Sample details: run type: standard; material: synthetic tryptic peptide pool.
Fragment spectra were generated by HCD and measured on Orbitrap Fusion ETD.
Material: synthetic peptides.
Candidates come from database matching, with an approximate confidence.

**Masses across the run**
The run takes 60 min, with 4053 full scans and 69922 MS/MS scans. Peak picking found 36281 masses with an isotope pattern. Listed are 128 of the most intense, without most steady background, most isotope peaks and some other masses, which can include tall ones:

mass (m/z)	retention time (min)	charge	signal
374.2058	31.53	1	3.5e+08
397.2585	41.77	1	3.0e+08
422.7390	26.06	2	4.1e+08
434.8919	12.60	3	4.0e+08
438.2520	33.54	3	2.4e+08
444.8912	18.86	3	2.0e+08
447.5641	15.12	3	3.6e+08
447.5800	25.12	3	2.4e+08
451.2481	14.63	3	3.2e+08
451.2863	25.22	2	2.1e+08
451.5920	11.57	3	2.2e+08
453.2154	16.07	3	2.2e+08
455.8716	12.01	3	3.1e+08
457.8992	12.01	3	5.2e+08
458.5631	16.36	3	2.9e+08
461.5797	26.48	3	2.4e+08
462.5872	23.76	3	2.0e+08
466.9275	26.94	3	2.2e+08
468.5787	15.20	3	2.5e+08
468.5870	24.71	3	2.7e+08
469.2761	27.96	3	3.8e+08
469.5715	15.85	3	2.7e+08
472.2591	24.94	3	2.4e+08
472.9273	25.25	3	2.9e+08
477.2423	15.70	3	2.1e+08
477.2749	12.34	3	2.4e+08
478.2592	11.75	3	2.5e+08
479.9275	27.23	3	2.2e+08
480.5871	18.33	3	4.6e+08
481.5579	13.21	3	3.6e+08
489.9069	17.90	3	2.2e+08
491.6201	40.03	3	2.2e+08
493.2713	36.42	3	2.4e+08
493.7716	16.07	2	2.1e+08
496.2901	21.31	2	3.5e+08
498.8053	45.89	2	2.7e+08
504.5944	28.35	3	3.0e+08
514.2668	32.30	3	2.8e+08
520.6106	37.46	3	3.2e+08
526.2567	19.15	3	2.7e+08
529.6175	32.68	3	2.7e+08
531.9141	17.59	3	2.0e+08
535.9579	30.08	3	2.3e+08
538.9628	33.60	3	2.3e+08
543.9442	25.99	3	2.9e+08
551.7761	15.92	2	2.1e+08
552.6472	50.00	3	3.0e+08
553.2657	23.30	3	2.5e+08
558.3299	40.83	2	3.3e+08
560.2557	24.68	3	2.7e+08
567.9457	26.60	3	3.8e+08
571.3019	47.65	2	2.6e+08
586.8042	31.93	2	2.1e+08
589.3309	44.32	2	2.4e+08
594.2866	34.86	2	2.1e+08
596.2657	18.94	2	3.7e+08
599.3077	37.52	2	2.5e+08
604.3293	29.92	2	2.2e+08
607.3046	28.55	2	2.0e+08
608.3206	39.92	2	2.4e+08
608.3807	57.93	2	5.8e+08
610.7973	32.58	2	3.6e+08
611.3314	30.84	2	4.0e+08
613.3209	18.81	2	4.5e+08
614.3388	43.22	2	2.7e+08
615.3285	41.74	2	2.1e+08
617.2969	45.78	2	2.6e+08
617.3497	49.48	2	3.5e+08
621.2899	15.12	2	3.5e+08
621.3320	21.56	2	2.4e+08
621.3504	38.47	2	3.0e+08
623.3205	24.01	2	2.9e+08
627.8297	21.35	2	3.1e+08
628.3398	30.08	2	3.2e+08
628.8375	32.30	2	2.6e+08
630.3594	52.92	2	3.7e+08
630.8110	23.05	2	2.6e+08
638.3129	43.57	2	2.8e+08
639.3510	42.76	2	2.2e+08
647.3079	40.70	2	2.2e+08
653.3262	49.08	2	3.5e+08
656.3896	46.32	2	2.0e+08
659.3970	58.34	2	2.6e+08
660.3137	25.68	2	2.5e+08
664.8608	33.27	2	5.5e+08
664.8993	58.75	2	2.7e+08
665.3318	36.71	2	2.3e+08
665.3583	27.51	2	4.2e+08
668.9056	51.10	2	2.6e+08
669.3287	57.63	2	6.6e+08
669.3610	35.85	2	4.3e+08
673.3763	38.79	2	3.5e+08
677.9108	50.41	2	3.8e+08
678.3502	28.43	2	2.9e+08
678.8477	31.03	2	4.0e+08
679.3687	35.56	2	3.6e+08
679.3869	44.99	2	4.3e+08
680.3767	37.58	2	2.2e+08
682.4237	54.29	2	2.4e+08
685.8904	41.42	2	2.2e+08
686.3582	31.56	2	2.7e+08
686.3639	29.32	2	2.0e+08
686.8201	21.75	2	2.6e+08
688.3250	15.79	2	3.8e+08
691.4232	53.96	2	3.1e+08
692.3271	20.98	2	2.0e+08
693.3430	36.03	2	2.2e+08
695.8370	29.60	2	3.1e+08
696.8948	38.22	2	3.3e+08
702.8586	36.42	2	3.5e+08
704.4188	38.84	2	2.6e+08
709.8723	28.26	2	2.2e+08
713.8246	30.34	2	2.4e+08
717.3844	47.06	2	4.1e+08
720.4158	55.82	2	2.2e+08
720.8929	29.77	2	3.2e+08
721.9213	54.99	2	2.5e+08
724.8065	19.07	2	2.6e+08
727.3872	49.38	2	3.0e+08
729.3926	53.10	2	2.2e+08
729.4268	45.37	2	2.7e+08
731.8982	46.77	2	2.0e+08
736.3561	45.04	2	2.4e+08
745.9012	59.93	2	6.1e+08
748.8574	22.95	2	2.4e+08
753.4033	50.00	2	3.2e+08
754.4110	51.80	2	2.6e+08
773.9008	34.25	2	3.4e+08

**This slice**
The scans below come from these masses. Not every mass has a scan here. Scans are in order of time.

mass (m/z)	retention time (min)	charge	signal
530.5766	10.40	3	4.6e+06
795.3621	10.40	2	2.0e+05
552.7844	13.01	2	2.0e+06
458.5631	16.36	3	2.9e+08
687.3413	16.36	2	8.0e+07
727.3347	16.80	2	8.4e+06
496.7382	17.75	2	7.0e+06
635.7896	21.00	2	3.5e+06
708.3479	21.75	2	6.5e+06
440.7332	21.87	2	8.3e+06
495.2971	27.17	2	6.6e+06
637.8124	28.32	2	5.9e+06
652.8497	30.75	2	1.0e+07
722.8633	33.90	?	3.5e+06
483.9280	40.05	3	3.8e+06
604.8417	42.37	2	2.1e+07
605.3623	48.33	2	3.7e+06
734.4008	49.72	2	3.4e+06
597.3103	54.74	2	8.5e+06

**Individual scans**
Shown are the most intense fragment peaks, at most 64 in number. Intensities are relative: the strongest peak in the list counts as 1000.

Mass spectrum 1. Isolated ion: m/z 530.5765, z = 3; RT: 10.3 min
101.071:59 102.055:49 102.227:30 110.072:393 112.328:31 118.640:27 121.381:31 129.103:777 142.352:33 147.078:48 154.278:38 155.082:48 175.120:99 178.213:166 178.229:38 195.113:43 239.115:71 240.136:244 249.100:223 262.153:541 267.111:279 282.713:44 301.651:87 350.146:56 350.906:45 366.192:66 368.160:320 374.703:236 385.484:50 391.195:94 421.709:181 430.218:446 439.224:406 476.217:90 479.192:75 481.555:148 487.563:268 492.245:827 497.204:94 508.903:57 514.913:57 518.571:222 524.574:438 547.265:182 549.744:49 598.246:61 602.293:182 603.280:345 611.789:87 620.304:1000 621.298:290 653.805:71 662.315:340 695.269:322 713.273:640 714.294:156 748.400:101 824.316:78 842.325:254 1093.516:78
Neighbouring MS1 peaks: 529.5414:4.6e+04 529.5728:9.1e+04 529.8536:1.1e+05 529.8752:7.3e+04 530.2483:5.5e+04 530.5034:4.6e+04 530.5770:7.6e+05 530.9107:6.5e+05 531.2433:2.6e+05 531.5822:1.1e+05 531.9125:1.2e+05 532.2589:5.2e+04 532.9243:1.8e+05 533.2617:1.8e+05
Best candidate: [Acetyl]-SHTETDEKQTESR [0.90]
Peak annotations: 620.30: y5 | 492.25: y4 | 713.27: b6 | 262.15: y2 | 430.22: y7-H2O(2+) | 524.57: prec-H2O(3+) | 439.22: y7(2+) | 110.07: Imm-H | 603.28: y5-NH3 | 662.32: y11(2+) | 695.27: b6-H2O | 368.16: b3 | 621.30: y5 13C | 267.11: b2 | 487.56: y12(3+) | 842.33: b7 | 374.70: y6(2+) | 249.10: b4(2+) | 602.29: y5-H2O | 547.27: y9(2+) | 748.40: y6 | 175.12: y1 | 391.20: y3 | 497.20: b4 | 301.65: y5-H2O(2+) | 611.79: y10(2+) | 1093.52: y9 | 824.32: b7-H2O | 479.19: b4-H2O | 239.12: a2 | 653.81: y11-NH3(2+) | 366.19: y6-NH3(2+) | 598.25: b5 | 101.07: Imm-Q | 350.15: b3-H2O | 549.74: b9(2+) | 102.06: a1

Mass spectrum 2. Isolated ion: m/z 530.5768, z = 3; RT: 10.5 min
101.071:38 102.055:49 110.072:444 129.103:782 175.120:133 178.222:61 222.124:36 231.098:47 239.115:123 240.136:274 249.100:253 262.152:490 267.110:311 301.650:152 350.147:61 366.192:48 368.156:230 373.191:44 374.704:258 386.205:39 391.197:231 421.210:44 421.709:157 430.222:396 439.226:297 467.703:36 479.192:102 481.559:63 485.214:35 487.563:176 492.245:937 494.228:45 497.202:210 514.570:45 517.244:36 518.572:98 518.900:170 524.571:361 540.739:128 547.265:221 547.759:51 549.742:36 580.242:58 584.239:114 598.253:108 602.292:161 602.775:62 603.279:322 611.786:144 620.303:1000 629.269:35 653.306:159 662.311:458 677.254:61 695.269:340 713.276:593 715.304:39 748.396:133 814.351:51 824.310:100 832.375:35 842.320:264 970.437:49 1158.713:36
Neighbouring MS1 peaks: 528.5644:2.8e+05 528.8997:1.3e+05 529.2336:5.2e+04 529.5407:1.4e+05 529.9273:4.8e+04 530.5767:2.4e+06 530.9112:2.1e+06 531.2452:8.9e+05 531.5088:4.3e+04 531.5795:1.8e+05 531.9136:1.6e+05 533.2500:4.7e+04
Same precursor as scan 1 and at about the same time. Recurring here: that scan's y5, y6, y6(2+), y7(2+), y9(2+), y10(2+), y11(2+) and y12(3+).
Best candidate: [Acetyl]-SHTETDEKQTESR [0.90]
Peak annotations: 620.30: y5 | 492.25: y4 | 713.28: b6 | 262.15: y2 | 662.31: y11(2+) | 110.07: Imm-H | 430.22: y7-H2O(2+) | 524.57: prec-H2O(3+) | 695.27: b6-H2O | 603.28: y5-NH3 | 267.11: b2 | 439.23: y7(2+) | 842.32: b7 | 374.70: y6(2+) | 249.10: b4(2+) | 391.20: y3 | 368.16: b3 | 547.27: y9(2+) | 497.20: b4 | 487.56: y12(3+) | 602.29: y5-H2O | 653.31: y11-H2O(2+) | 301.65: y5-H2O(2+) | 611.79: y10(2+) | 748.40: y6 | 175.12: y1 | 540.74: b9-H2O(2+) | 239.12: a2 | 598.25: b5 | 479.19: b4-H2O | 824.31: b7-H2O | 602.78: y10-H2O(2+) | 350.15: b3-H2O | 580.24: b5-H2O | 547.76: y9(2+) 13C | 102.06: a1 | 366.19: y6-NH3(2+) | 231.10: TE internal | 373.19: y3-H2O | 386.21: EKQ internal | 101.07: Imm-Q | 549.74: b9(2+)

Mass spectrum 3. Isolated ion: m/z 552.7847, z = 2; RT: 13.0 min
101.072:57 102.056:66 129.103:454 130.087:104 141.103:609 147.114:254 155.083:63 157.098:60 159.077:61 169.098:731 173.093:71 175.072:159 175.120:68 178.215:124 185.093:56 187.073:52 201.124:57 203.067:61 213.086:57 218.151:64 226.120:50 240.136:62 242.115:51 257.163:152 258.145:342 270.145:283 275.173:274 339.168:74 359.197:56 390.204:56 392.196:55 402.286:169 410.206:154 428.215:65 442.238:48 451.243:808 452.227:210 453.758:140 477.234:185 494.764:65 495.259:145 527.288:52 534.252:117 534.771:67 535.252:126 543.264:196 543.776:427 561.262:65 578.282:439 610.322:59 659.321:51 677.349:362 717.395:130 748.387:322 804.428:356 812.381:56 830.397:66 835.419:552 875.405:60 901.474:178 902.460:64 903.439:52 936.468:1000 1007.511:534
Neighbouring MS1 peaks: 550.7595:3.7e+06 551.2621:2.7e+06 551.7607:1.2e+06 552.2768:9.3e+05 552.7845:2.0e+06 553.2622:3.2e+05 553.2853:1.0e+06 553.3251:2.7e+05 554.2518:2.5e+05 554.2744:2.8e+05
Best candidate: PATSAVTSDQK [0.99]
Peak annotations: 936.47: y9 | 169.10: b2 | 141.10: a2 | 835.42: y8 | 1007.51: y10 | 129.10: y1-H2O | 578.28: y5 | 543.78: prec-H2O(2+) | 677.35: y6 | 258.15: y2-NH3 | 748.39: y7 | 270.15: b3 | 275.17: y2 | 147.11: y1 | 477.23: y4 | 175.07: SD-CO internal | 410.21: b5-H2O | 257.16: y2-H2O | 130.09: y1-NH3 | 173.09: AT internal | 830.40: b9 | 561.26: y5-NH3 | 428.22: b5 | 155.08: AT-H2O internal | 159.08: SA internal | 203.07: SD internal | 610.32: b7-H2O | 101.07: Imm-Q | 201.12: VT internal | 812.38: b9-H2O | 390.20: y3 | 359.20: TSAV internal | 527.29: b6

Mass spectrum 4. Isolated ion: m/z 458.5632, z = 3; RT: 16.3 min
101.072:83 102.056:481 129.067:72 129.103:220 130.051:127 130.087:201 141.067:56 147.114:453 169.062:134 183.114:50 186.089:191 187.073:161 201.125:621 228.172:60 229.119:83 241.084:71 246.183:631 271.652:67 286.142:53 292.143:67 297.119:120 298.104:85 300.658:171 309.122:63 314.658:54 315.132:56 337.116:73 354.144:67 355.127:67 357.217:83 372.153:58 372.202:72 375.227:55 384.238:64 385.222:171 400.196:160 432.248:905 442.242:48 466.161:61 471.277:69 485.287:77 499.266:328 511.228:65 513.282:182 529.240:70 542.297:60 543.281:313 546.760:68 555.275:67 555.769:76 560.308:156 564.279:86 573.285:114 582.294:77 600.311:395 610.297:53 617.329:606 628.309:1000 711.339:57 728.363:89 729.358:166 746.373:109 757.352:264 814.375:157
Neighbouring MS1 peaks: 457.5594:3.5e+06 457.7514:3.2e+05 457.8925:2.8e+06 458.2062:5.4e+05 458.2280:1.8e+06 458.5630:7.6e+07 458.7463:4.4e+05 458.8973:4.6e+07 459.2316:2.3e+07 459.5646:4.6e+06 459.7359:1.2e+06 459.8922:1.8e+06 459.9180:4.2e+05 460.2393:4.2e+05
Best candidate: DLRGGEEGQGEVK [0.99]
Peak annotations: 628.31: b6 | 432.25: y4 | 246.18: y2 | 201.13: a2 | 617.33: y6 | 102.06: Imm-E | 147.11: y1 | 600.31: a6 | 499.27: b5 | 543.28: y5-NH3 | 757.35: b7 | 129.10: y1-H2O | 130.09: y1-NH3 | 186.09: GQ internal | 300.66: y6-NH3(2+) | 385.22: b3 | 729.36: a7 | 187.07: GE internal | 400.20: RGGE internal | 814.38: b8 | 560.31: y5 | 169.06: GE-H2O internal | 297.12: EGQ-H2O internal | 573.29: y11(2+) | 746.37: y7 | 728.36: y7-H2O | 564.28: y11-H2O(2+) | 101.07: Imm-Q | 229.12: b2 | 357.22: y3-H2O | 471.28: a5 | 271.65: y5-H2O(2+) | 384.24: LRGG internal | 542.30: y5-H2O | 228.17: y2-H2O | 372.15: EGQG internal | 315.13: EGQ internal | 375.23: y3 | 314.66: b6(2+) | 610.30: b6-H2O | 286.14: GEV internal | 442.24: b4

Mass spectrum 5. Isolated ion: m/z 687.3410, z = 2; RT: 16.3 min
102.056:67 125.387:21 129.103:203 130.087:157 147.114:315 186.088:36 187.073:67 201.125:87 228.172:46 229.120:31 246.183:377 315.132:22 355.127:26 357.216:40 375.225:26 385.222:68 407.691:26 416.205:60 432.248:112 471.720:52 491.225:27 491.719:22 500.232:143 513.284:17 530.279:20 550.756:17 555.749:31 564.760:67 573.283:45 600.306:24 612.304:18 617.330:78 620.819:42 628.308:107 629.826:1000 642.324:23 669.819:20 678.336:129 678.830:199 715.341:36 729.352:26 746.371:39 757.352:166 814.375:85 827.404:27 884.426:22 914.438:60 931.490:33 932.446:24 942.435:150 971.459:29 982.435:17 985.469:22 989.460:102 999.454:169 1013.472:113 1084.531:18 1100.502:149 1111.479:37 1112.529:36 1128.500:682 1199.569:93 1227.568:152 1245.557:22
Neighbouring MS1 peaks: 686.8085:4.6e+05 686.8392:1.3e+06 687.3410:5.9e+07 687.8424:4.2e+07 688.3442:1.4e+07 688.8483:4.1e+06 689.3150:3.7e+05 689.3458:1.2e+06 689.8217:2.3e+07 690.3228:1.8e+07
Same neutral mass as scan 4, in a different charge state and at about the same time. Shared peaks include scan 4's b8, y1, y2, y3, y4, y6, y7 and y11(2+).
Best candidate: DLRGGEEGQGEVK [0.99]
Peak annotations: 629.83: y12(2+) | 1128.50: b11 | 246.18: y2 | 147.11: y1 | 129.10: y1-H2O | 678.83: prec-NH3(2+) | 999.45: b10 | 757.35: b7 | 130.09: y1-NH3 | 1227.57: b12 | 942.44: b9 | 1100.50: a11 | 500.23: b10(2+) | 678.34: prec-H2O(2+) | 432.25: y4 | 628.31: b6 | 989.46: y10 | 1199.57: a12 | 201.13: a2 | 814.38: b8 | 617.33: y6 | 385.22: b3 | 102.06: Imm-E | 187.07: GE internal | 914.44: a9 | 471.72: b9(2+) | 228.17: y2-H2O | 573.28: y11(2+) | 620.82: y12-H2O(2+) | 357.22: y3-H2O | 746.37: y7 | 1111.48: b11-NH3 | 186.09: GQ internal | 555.75: b11-H2O(2+) | 229.12: b2 | 971.46: a10 | 491.23: b10-H2O(2+) | 729.35: y7-NH3 | 407.69: b8(2+) | 375.23: y3 | 932.45: y9 | 600.31: y6-NH3 | 491.72: b10-NH3(2+) | 315.13: EGQ internal | 982.44: b10-NH3

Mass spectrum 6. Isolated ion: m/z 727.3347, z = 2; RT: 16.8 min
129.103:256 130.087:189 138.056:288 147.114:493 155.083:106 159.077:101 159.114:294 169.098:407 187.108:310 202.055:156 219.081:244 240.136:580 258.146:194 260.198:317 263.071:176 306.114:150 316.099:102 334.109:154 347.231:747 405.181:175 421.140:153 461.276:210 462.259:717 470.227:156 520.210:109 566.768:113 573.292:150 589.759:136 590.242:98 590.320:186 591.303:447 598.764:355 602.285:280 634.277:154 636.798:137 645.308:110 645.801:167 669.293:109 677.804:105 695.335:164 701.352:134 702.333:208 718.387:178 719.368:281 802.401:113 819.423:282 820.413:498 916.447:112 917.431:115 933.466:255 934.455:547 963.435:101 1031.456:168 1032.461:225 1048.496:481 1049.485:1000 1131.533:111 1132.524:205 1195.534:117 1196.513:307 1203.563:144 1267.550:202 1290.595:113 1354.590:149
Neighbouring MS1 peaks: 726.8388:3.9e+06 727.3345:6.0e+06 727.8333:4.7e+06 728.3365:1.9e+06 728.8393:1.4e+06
Best candidate: VSAM[Oxidation]DNTQEN[Deamidated]SLK [0.90]
Peak annotations: 1049.49: y9 | 347.23: y3 | 462.26: y4 | 240.14: b3-H2O | 934.46: y8 | 820.41: y7 | 147.11: y1 | 591.30: y5 | 169.10: b2-H2O | 598.76: y10(2+) | 260.20: y2 | 187.11: b2 | 1196.51: y10 | 159.11: a2 | 719.37: y6 | 602.29: y11-CH4SO(2+) | 129.10: y1-H2O | 219.08: AM[Oxidation] internal | 1032.46: y9-NH3 | 702.33: y6-NH3 | 1132.52: y10-CH4SO | 1267.55: y11 | 258.15: b3 | 130.09: y1-NH3 | 263.07: M[Oxidation]D internal | 405.18: b4 | 1031.46: y9-H2O | 645.80: y12-CH4SO(2+) | 695.34: prec-CH4SO(2+) | 634.28: y11(2+) | 334.11: AM[Oxidation]D internal | 421.14: SAM[Oxidation]D internal | 306.11: SAM[Oxidation] internal | 573.29: y5-H2O | 1354.59: y12 | 1203.56: y11-CH4SO | 589.76: y10-H2O(2+) | 701.35: y6-H2O | 917.43: y8-NH3 | 802.40: y7-H2O | 566.77: y10-CH4SO(2+) | 1290.60: y12-CH4SO | 916.45: y8-H2O | 669.29: y12-NH3(2+) | 520.21: b5 | 677.80: y12(2+) | 159.08: SA internal | 590.24: y10-NH3(2+)

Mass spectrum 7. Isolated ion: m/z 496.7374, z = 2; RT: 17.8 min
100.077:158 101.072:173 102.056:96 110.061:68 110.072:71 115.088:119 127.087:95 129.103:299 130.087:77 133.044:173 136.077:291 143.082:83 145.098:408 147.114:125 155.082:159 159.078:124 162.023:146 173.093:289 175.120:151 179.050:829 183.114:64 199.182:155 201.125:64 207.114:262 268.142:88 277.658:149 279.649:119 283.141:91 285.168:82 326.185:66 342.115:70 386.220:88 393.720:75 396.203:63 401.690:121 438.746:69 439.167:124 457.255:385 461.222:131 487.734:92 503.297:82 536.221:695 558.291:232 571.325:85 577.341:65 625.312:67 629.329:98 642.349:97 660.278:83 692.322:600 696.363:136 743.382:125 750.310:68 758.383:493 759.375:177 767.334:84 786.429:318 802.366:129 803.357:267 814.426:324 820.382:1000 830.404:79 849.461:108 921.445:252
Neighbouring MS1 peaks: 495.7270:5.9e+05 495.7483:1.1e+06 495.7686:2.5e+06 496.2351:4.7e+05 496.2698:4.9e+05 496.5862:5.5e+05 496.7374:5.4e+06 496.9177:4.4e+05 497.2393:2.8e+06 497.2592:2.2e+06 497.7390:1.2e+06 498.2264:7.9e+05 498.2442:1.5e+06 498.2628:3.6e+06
Best candidate: ATQRPPYC[Carbamidomethyl] [0.99]
Peak annotations: 820.38: y6 | 179.05: y1 | 536.22: y4 | 692.32: y5 | 145.10: a2 | 457.26: b4 | 814.43: b7 | 786.43: a7 | 136.08: Imm-Y | 173.09: b2 | 803.36: y6-NH3 | 133.04: Imm-C(cam) | 101.07: Imm-Q | 155.08: b2-H2O | 277.66: b5(2+) | 461.22: y7(2+) | 439.17: y3 | 487.73: prec-H2O(2+) | 283.14: b3-H2O | 386.22: TQR internal | 285.17: QR internal | 342.12: y2 | 326.19: b6(2+)

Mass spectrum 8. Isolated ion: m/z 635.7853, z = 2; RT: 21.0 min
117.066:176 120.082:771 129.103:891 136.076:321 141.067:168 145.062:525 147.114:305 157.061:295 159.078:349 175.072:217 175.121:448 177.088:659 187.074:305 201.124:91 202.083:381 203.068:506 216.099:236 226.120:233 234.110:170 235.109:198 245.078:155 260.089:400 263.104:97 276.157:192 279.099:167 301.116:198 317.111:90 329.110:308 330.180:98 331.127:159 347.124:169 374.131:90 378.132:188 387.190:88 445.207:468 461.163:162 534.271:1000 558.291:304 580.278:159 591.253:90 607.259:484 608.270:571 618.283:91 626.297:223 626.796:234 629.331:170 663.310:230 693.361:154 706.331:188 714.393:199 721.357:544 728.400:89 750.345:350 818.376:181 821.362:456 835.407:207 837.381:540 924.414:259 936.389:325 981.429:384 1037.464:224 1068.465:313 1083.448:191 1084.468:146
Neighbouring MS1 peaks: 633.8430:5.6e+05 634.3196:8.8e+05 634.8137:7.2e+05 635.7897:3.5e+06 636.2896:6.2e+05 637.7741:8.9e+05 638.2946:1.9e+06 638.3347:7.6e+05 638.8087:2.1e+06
Best candidate: SNKDYLNSDGSA [0.99]
Peak annotations: 177.09: y2 | 608.27: b5 | 721.36: b6 | 445.21: b4 | 260.09: SDG internal | 202.08: b2 | 159.08: y2-H2O | 136.08: Imm-Y | 216.10: y3-H2O | 1037.46: b9 | 835.41: b7 | 818.38: b7-NH3 | 234.11: y3 | 347.12: SDGS internal | 331.13: y4-H2O | 580.28: a5 | 693.36: a6 | 330.18: b3 | 317.11: NSD internal | 374.13: NSDG internal

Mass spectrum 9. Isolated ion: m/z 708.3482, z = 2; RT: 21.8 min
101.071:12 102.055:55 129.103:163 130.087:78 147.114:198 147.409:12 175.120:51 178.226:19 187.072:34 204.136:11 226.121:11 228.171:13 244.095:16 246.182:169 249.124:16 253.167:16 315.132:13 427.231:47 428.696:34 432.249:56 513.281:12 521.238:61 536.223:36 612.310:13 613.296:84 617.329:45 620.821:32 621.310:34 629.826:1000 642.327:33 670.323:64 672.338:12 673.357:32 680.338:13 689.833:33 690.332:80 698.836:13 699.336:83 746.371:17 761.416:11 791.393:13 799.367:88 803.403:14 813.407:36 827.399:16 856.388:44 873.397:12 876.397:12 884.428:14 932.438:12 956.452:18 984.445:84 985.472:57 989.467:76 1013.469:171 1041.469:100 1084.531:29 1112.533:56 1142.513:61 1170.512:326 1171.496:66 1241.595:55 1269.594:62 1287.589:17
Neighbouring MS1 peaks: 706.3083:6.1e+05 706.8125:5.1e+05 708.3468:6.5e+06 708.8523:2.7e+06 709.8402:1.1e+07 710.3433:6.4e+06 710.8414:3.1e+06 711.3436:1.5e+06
Against scan 4, the neutral mass is about 42.01 Da heavier. Shared peaks include scan 4's y1, y2, y4, y6 and y7. Moved by the same mass: that scan's b3 to 427.23, b6 to 670.32, b7 to 799.37, b8 to 856.39.
Best candidate: [Acetyl]-DLRGGEEGQGEVK [0.80]; alternatively something unlisted [0.20]
Peak annotations: 629.83: y12(2+) | 1170.51: b11 | 147.11: y1 | 1013.47: a10 | 246.18: y2 | 129.10: y1-H2O | 1041.47: b10 | 799.37: b7 | 984.45: b9 | 699.34: prec-H2O(2+) | 130.09: y1-NH3 | 989.47: y10 | 1171.50: b11 13C | 670.32: b6 | 1269.59: b12 | 521.24: b10(2+) | 1142.51: a11 | 432.25: y4 | 1241.60: a12 | 102.06: Imm-E | 427.23: b3 | 617.33: y6 | 856.39: b8 | 621.31: y12-NH3(2+) | 428.70: b8(2+) | 187.07: GE internal | 642.33: a6 | 620.82: y12-H2O(2+) | 956.45: a9 | 746.37: y7 | 244.10: GGE internal | 228.17: y2-H2O | 315.13: EGQ internal | 101.07: Imm-Q | 932.44: y9

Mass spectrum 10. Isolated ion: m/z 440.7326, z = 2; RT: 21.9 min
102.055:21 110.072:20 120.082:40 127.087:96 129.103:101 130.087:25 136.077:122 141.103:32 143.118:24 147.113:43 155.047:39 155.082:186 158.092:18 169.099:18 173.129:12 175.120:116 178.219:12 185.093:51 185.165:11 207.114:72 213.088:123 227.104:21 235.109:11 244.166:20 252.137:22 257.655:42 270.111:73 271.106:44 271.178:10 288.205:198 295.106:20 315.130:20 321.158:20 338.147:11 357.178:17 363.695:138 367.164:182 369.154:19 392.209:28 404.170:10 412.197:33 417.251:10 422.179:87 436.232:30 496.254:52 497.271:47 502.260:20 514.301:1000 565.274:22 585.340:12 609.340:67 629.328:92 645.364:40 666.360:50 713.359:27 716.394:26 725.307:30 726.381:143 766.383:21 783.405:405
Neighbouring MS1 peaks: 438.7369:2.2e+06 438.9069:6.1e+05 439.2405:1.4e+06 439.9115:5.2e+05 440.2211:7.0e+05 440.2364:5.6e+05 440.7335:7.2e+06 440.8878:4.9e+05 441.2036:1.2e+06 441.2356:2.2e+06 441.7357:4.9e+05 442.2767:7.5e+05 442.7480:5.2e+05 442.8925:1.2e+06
Best candidate: PGPDPELR [0.99]
Peak annotations: 514.30: y4 | 783.41: y7 | 288.21: y2 | 155.08: b2 | 367.16: b4 | 726.38: y6 | 363.70: y6(2+) | 213.09: PD internal | 175.12: y1 | 127.09: a2 | 629.33: y5 | 270.11: GPD internal | 185.09: PD-CO internal | 497.27: y4-NH3 | 257.66: y4(2+) | 392.21: y7(2+) | 252.14: b3 | 227.10: PE internal | 766.38: y7-NH3 | 102.06: Imm-E | 158.09: y1-NH3 | 417.25: y3 | 271.18: y2-NH3

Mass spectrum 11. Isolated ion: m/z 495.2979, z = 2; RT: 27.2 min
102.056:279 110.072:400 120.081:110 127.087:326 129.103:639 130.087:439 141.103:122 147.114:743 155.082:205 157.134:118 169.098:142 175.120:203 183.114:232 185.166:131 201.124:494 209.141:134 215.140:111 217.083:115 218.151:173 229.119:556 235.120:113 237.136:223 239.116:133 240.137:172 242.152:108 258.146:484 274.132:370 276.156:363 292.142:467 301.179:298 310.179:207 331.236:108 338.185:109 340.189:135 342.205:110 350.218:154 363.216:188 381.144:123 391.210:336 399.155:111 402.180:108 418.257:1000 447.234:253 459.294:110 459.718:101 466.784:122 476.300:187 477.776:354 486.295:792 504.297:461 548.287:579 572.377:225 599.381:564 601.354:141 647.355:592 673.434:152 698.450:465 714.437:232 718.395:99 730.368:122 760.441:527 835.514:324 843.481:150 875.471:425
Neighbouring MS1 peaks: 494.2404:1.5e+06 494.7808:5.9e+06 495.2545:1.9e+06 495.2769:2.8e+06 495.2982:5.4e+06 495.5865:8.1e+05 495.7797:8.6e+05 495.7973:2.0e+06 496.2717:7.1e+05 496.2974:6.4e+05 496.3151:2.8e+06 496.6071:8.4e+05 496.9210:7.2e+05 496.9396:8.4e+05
Best candidate: GPHVLPIEK [0.99]
Peak annotations: 418.26: y7(2+) | 486.30: y4 | 147.11: y1 | 129.10: y1-H2O | 599.38: y5 | 258.15: y2-H2O | 292.14: b3 | 698.45: y6 | 504.30: b5 | 130.09: y1-NH3 | 110.07: Imm-H | 274.13: b3-H2O | 276.16: y2 | 391.21: b4 | 127.09: a2 | 835.51: y7 | 301.18: b6(2+) | 102.06: Imm-E | 714.44: b7 | 237.14: HV internal | 155.08: b2 | 363.22: a4 | 476.30: a5 | 350.22: HVL internal | 843.48: b8 | 601.35: b6 | 340.19: PIE internal | 209.14: HV-CO internal | 466.78: y8(2+) | 235.12: PH internal

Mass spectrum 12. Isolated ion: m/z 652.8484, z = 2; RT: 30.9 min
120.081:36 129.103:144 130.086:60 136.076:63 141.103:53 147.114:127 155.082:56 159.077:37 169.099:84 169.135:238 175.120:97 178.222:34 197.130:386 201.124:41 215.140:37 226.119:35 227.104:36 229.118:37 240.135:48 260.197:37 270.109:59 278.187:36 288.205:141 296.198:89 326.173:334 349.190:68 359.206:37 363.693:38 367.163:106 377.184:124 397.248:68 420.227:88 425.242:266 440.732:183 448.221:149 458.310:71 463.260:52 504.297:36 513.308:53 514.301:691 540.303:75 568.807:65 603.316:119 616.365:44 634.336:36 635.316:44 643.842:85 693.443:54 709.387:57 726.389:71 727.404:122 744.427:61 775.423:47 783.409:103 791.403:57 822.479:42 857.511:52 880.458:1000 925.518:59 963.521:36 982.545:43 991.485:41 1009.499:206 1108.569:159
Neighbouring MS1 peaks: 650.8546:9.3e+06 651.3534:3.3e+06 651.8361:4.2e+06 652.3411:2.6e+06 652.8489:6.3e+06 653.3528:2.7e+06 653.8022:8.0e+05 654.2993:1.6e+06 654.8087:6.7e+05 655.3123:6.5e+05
Compared with scan 10, this peptide measures about 424.23 Da heavier. Recurring here: scan 10's y1, y2, y4, y6, y6(2+) and y7. Moved by the same mass: that scan's b4 to 791.40 (b8 here).
Best candidate: VPVEPGPDPELR [0.99]
Peak annotations: 880.46: y8 | 514.30: y4 | 197.13: b2 | 326.17: PVE internal | 425.24: b4 | 169.14: a2 | 1009.50: y9 | 440.73: y8(2+) | 1108.57: y10 | 288.21: y2 | 603.32: y11(2+) | 367.16: PGPD internal | 783.41: y7 | 175.12: y1 | 296.20: b3 | 643.84: prec-H2O(2+) | 726.39: y6 | 397.25: a4 | 270.11: GPD internal | 791.40: b8 | 155.08: PG internal | 991.49: y9-H2O | 201.12: VE-CO internal | 363.69: y6(2+) | 229.12: VE internal | 278.19: b3-H2O | 227.10: EP internal

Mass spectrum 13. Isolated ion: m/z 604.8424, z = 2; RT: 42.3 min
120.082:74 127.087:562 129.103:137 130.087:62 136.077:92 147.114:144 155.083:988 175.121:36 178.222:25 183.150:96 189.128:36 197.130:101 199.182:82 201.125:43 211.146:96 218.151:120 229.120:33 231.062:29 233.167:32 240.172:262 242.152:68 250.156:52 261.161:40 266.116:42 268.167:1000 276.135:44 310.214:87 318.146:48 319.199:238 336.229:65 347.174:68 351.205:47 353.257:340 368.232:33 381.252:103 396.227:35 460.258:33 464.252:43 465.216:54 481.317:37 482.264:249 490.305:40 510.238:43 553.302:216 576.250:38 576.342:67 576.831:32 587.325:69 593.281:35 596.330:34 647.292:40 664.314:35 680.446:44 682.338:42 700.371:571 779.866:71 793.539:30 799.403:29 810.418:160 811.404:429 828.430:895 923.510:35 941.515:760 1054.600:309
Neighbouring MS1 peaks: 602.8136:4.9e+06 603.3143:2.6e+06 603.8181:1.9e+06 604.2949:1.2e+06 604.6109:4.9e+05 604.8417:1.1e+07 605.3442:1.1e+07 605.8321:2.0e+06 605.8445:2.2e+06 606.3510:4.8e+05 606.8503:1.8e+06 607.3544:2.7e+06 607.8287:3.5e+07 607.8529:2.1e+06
Best candidate: GPLLQFAYTAK [0.99]
Peak annotations: 268.17: b3 | 155.08: b2 | 828.43: y7 | 941.52: y8 | 700.37: y6 | 127.09: a2 | 811.40: y7-NH3 | 353.26: a4 | 1054.60: y9 | 240.17: a3 | 482.26: y4 | 319.20: y3 | 553.30: y5 | 810.42: y7-H2O | 147.11: y1 | 129.10: y1-H2O | 218.15: y2 | 381.25: b4 | 183.15: PL-CO internal | 211.15: PL internal | 136.08: Imm-Y | 120.08: Imm-F | 242.15: LQ internal | 347.17: QFA internal | 130.09: y1-NH3 | 250.16: b3-H2O | 276.14: QF internal | 510.24: QFAY internal | 201.13: y2-NH3 | 464.25: y4-H2O | 923.51: y8-H2O | 596.33: prec-NH3(2+) | 460.26: LQFA internal

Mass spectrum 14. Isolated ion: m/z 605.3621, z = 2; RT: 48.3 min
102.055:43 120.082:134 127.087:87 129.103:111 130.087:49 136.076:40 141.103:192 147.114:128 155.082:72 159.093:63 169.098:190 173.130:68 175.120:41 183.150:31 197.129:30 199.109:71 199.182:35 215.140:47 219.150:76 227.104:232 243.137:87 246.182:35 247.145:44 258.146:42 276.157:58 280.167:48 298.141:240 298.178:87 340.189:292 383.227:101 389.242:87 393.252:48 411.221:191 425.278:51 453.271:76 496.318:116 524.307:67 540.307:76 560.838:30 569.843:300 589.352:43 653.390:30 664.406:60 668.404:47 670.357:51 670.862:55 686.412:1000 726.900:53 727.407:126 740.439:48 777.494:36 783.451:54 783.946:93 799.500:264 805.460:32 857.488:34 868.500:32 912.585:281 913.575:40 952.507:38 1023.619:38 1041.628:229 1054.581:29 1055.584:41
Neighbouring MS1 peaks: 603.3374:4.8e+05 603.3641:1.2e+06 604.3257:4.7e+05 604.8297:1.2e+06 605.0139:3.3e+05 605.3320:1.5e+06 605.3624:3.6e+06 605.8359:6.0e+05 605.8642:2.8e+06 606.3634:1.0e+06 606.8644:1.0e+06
Best candidate: APELIPSILEK [0.99]
Peak annotations: 686.41: y6 | 569.84: y10(2+) | 340.19: PEL internal | 912.59: y8 | 799.50: y7 | 298.14: b3 | 227.10: PE internal | 1041.63: y9 | 141.10: a2 | 169.10: b2 | 147.11: y1 | 496.32: a5 | 129.10: y1-H2O | 243.14: EL internal | 298.18: IPS internal | 389.24: y3 | 453.27: PELI internal | 540.31: PSILE internal | 199.11: PE-CO internal | 524.31: b5 | 276.16: y2 | 130.09: y1-NH3 | 280.17: IPS-H2O internal | 215.14: EL-CO internal | 668.40: y6-H2O | 102.06: Imm-E | 258.15: y2-H2O | 913.58: y8 13C | 1023.62: y9-H2O | 560.84: y10-H2O(2+)

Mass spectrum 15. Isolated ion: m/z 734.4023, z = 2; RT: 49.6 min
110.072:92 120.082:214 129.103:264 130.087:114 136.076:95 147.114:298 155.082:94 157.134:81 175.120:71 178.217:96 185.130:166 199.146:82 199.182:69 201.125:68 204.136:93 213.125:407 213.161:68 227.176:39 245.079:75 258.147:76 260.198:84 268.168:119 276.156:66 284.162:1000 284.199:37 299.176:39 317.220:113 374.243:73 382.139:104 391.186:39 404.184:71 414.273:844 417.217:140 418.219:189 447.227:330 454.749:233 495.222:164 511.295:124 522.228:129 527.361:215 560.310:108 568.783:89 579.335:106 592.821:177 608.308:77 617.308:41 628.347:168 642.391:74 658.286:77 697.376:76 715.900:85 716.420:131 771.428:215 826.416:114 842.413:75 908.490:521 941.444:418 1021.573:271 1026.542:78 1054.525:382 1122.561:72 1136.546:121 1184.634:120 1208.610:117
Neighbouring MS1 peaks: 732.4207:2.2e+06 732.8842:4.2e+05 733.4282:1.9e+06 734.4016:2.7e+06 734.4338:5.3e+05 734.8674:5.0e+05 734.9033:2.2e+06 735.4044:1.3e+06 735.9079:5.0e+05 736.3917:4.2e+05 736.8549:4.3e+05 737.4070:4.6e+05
Best candidate: [Acetyl]-GLAYLHEDIPGLK [0.85]; alternatively something unlisted [0.15]
Peak annotations: 284.16: b3 | 414.27: y4 | 908.49: y8 | 941.44: b8 | 213.13: b2 | 1054.53: b9 | 447.23: b4 | 147.11: y1 | 1021.57: y9 | 129.10: y1-H2O | 454.75: y8(2+) | 527.36: y5 | 771.43: y7 | 592.82: y10(2+) | 628.35: y11(2+) | 185.13: a2 | 495.22: LHED internal | 511.30: y9(2+) | 1184.63: y10 | 268.17: IPG internal | 1208.61: b11 | 130.09: y1-NH3 | 826.42: b7 | 317.22: y3 | 560.31: b5 | 382.14: HED internal | 136.08: Imm-Y | 155.08: PG internal | 110.07: Imm-H | 260.20: y2 | 1026.54: a9 | 697.38: b6 | 245.08: ED internal | 642.39: y6

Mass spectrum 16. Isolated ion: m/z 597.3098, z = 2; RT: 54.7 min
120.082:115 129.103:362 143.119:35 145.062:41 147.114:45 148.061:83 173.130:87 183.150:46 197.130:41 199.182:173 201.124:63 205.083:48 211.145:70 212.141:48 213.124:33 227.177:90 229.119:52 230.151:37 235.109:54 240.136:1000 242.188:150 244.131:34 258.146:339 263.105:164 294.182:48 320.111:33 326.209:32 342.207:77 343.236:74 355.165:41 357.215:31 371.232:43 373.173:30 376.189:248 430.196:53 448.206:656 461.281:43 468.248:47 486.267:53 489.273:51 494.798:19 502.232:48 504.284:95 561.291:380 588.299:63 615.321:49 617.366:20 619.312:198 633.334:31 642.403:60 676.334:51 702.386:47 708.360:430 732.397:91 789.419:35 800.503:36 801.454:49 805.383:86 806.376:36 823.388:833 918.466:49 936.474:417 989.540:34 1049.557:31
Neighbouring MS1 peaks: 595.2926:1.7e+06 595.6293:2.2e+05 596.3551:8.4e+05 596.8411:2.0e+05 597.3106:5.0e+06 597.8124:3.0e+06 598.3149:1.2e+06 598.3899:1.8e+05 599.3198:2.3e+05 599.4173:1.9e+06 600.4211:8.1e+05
Best candidate: GSLLDFLKDGE [0.99]
Peak annotations: 240.14: b3-H2O | 823.39: y7 | 448.21: y4 | 708.36: y6 | 936.47: y8 | 561.29: y5 | 258.15: b3 | 376.19: LDF internal | 199.18: LL-CO internal | 263.11: DF internal | 242.19: LK internal | 120.08: Imm-F | 504.28: DFLK internal | 227.18: LL internal | 173.13: SL-CO internal | 805.38: y7-H2O | 148.06: y1 | 342.21: LLD internal | 343.24: a4 | 588.30: prec-H2O(2+) | 201.12: SL internal | 235.11: DF-CO internal | 430.20: y4-H2O | 229.12: LD internal | 489.27: LLDF internal | 615.32: b6-H2O | 918.47: y8-H2O | 205.08: y2 | 468.25: b5-H2O | 371.23: b4 | 145.06: b2 | 230.15: a3 | 806.38: y7-H2O 13C | 989.54: b9 | 244.13: KD internal | 320.11: y3 | 633.33: b6 | 1049.56: y9 | 357.22: LKD internal

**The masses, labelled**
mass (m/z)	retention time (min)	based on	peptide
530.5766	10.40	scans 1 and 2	[Acetyl]-SHTETDEKQTESR
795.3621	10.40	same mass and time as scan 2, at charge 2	[Acetyl]-SHTETDEKQTESR
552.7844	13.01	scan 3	PATSAVTSDQK
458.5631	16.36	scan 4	DLRGGEEGQGEVK
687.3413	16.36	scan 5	DLRGGEEGQGEVK
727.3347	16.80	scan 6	VSAM[Oxidation]DNTQEN[Deamidated]SLK
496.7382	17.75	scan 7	ATQRPPYC[Carbamidomethyl]
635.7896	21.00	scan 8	SNKDYLNSDGSA
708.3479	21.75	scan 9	[Acetyl]-DLRGGEEGQGEVK (uncertain)
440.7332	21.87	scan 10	PGPDPELR
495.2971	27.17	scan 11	GPHVLPIEK
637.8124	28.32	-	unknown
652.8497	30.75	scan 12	VPVEPGPDPELR
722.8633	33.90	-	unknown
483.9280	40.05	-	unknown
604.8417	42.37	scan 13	GPLLQFAYTAK
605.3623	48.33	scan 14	APELIPSILEK
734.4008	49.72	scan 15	[Acetyl]-GLAYLHEDIPGLK
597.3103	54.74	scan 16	GSLLDFLKDGE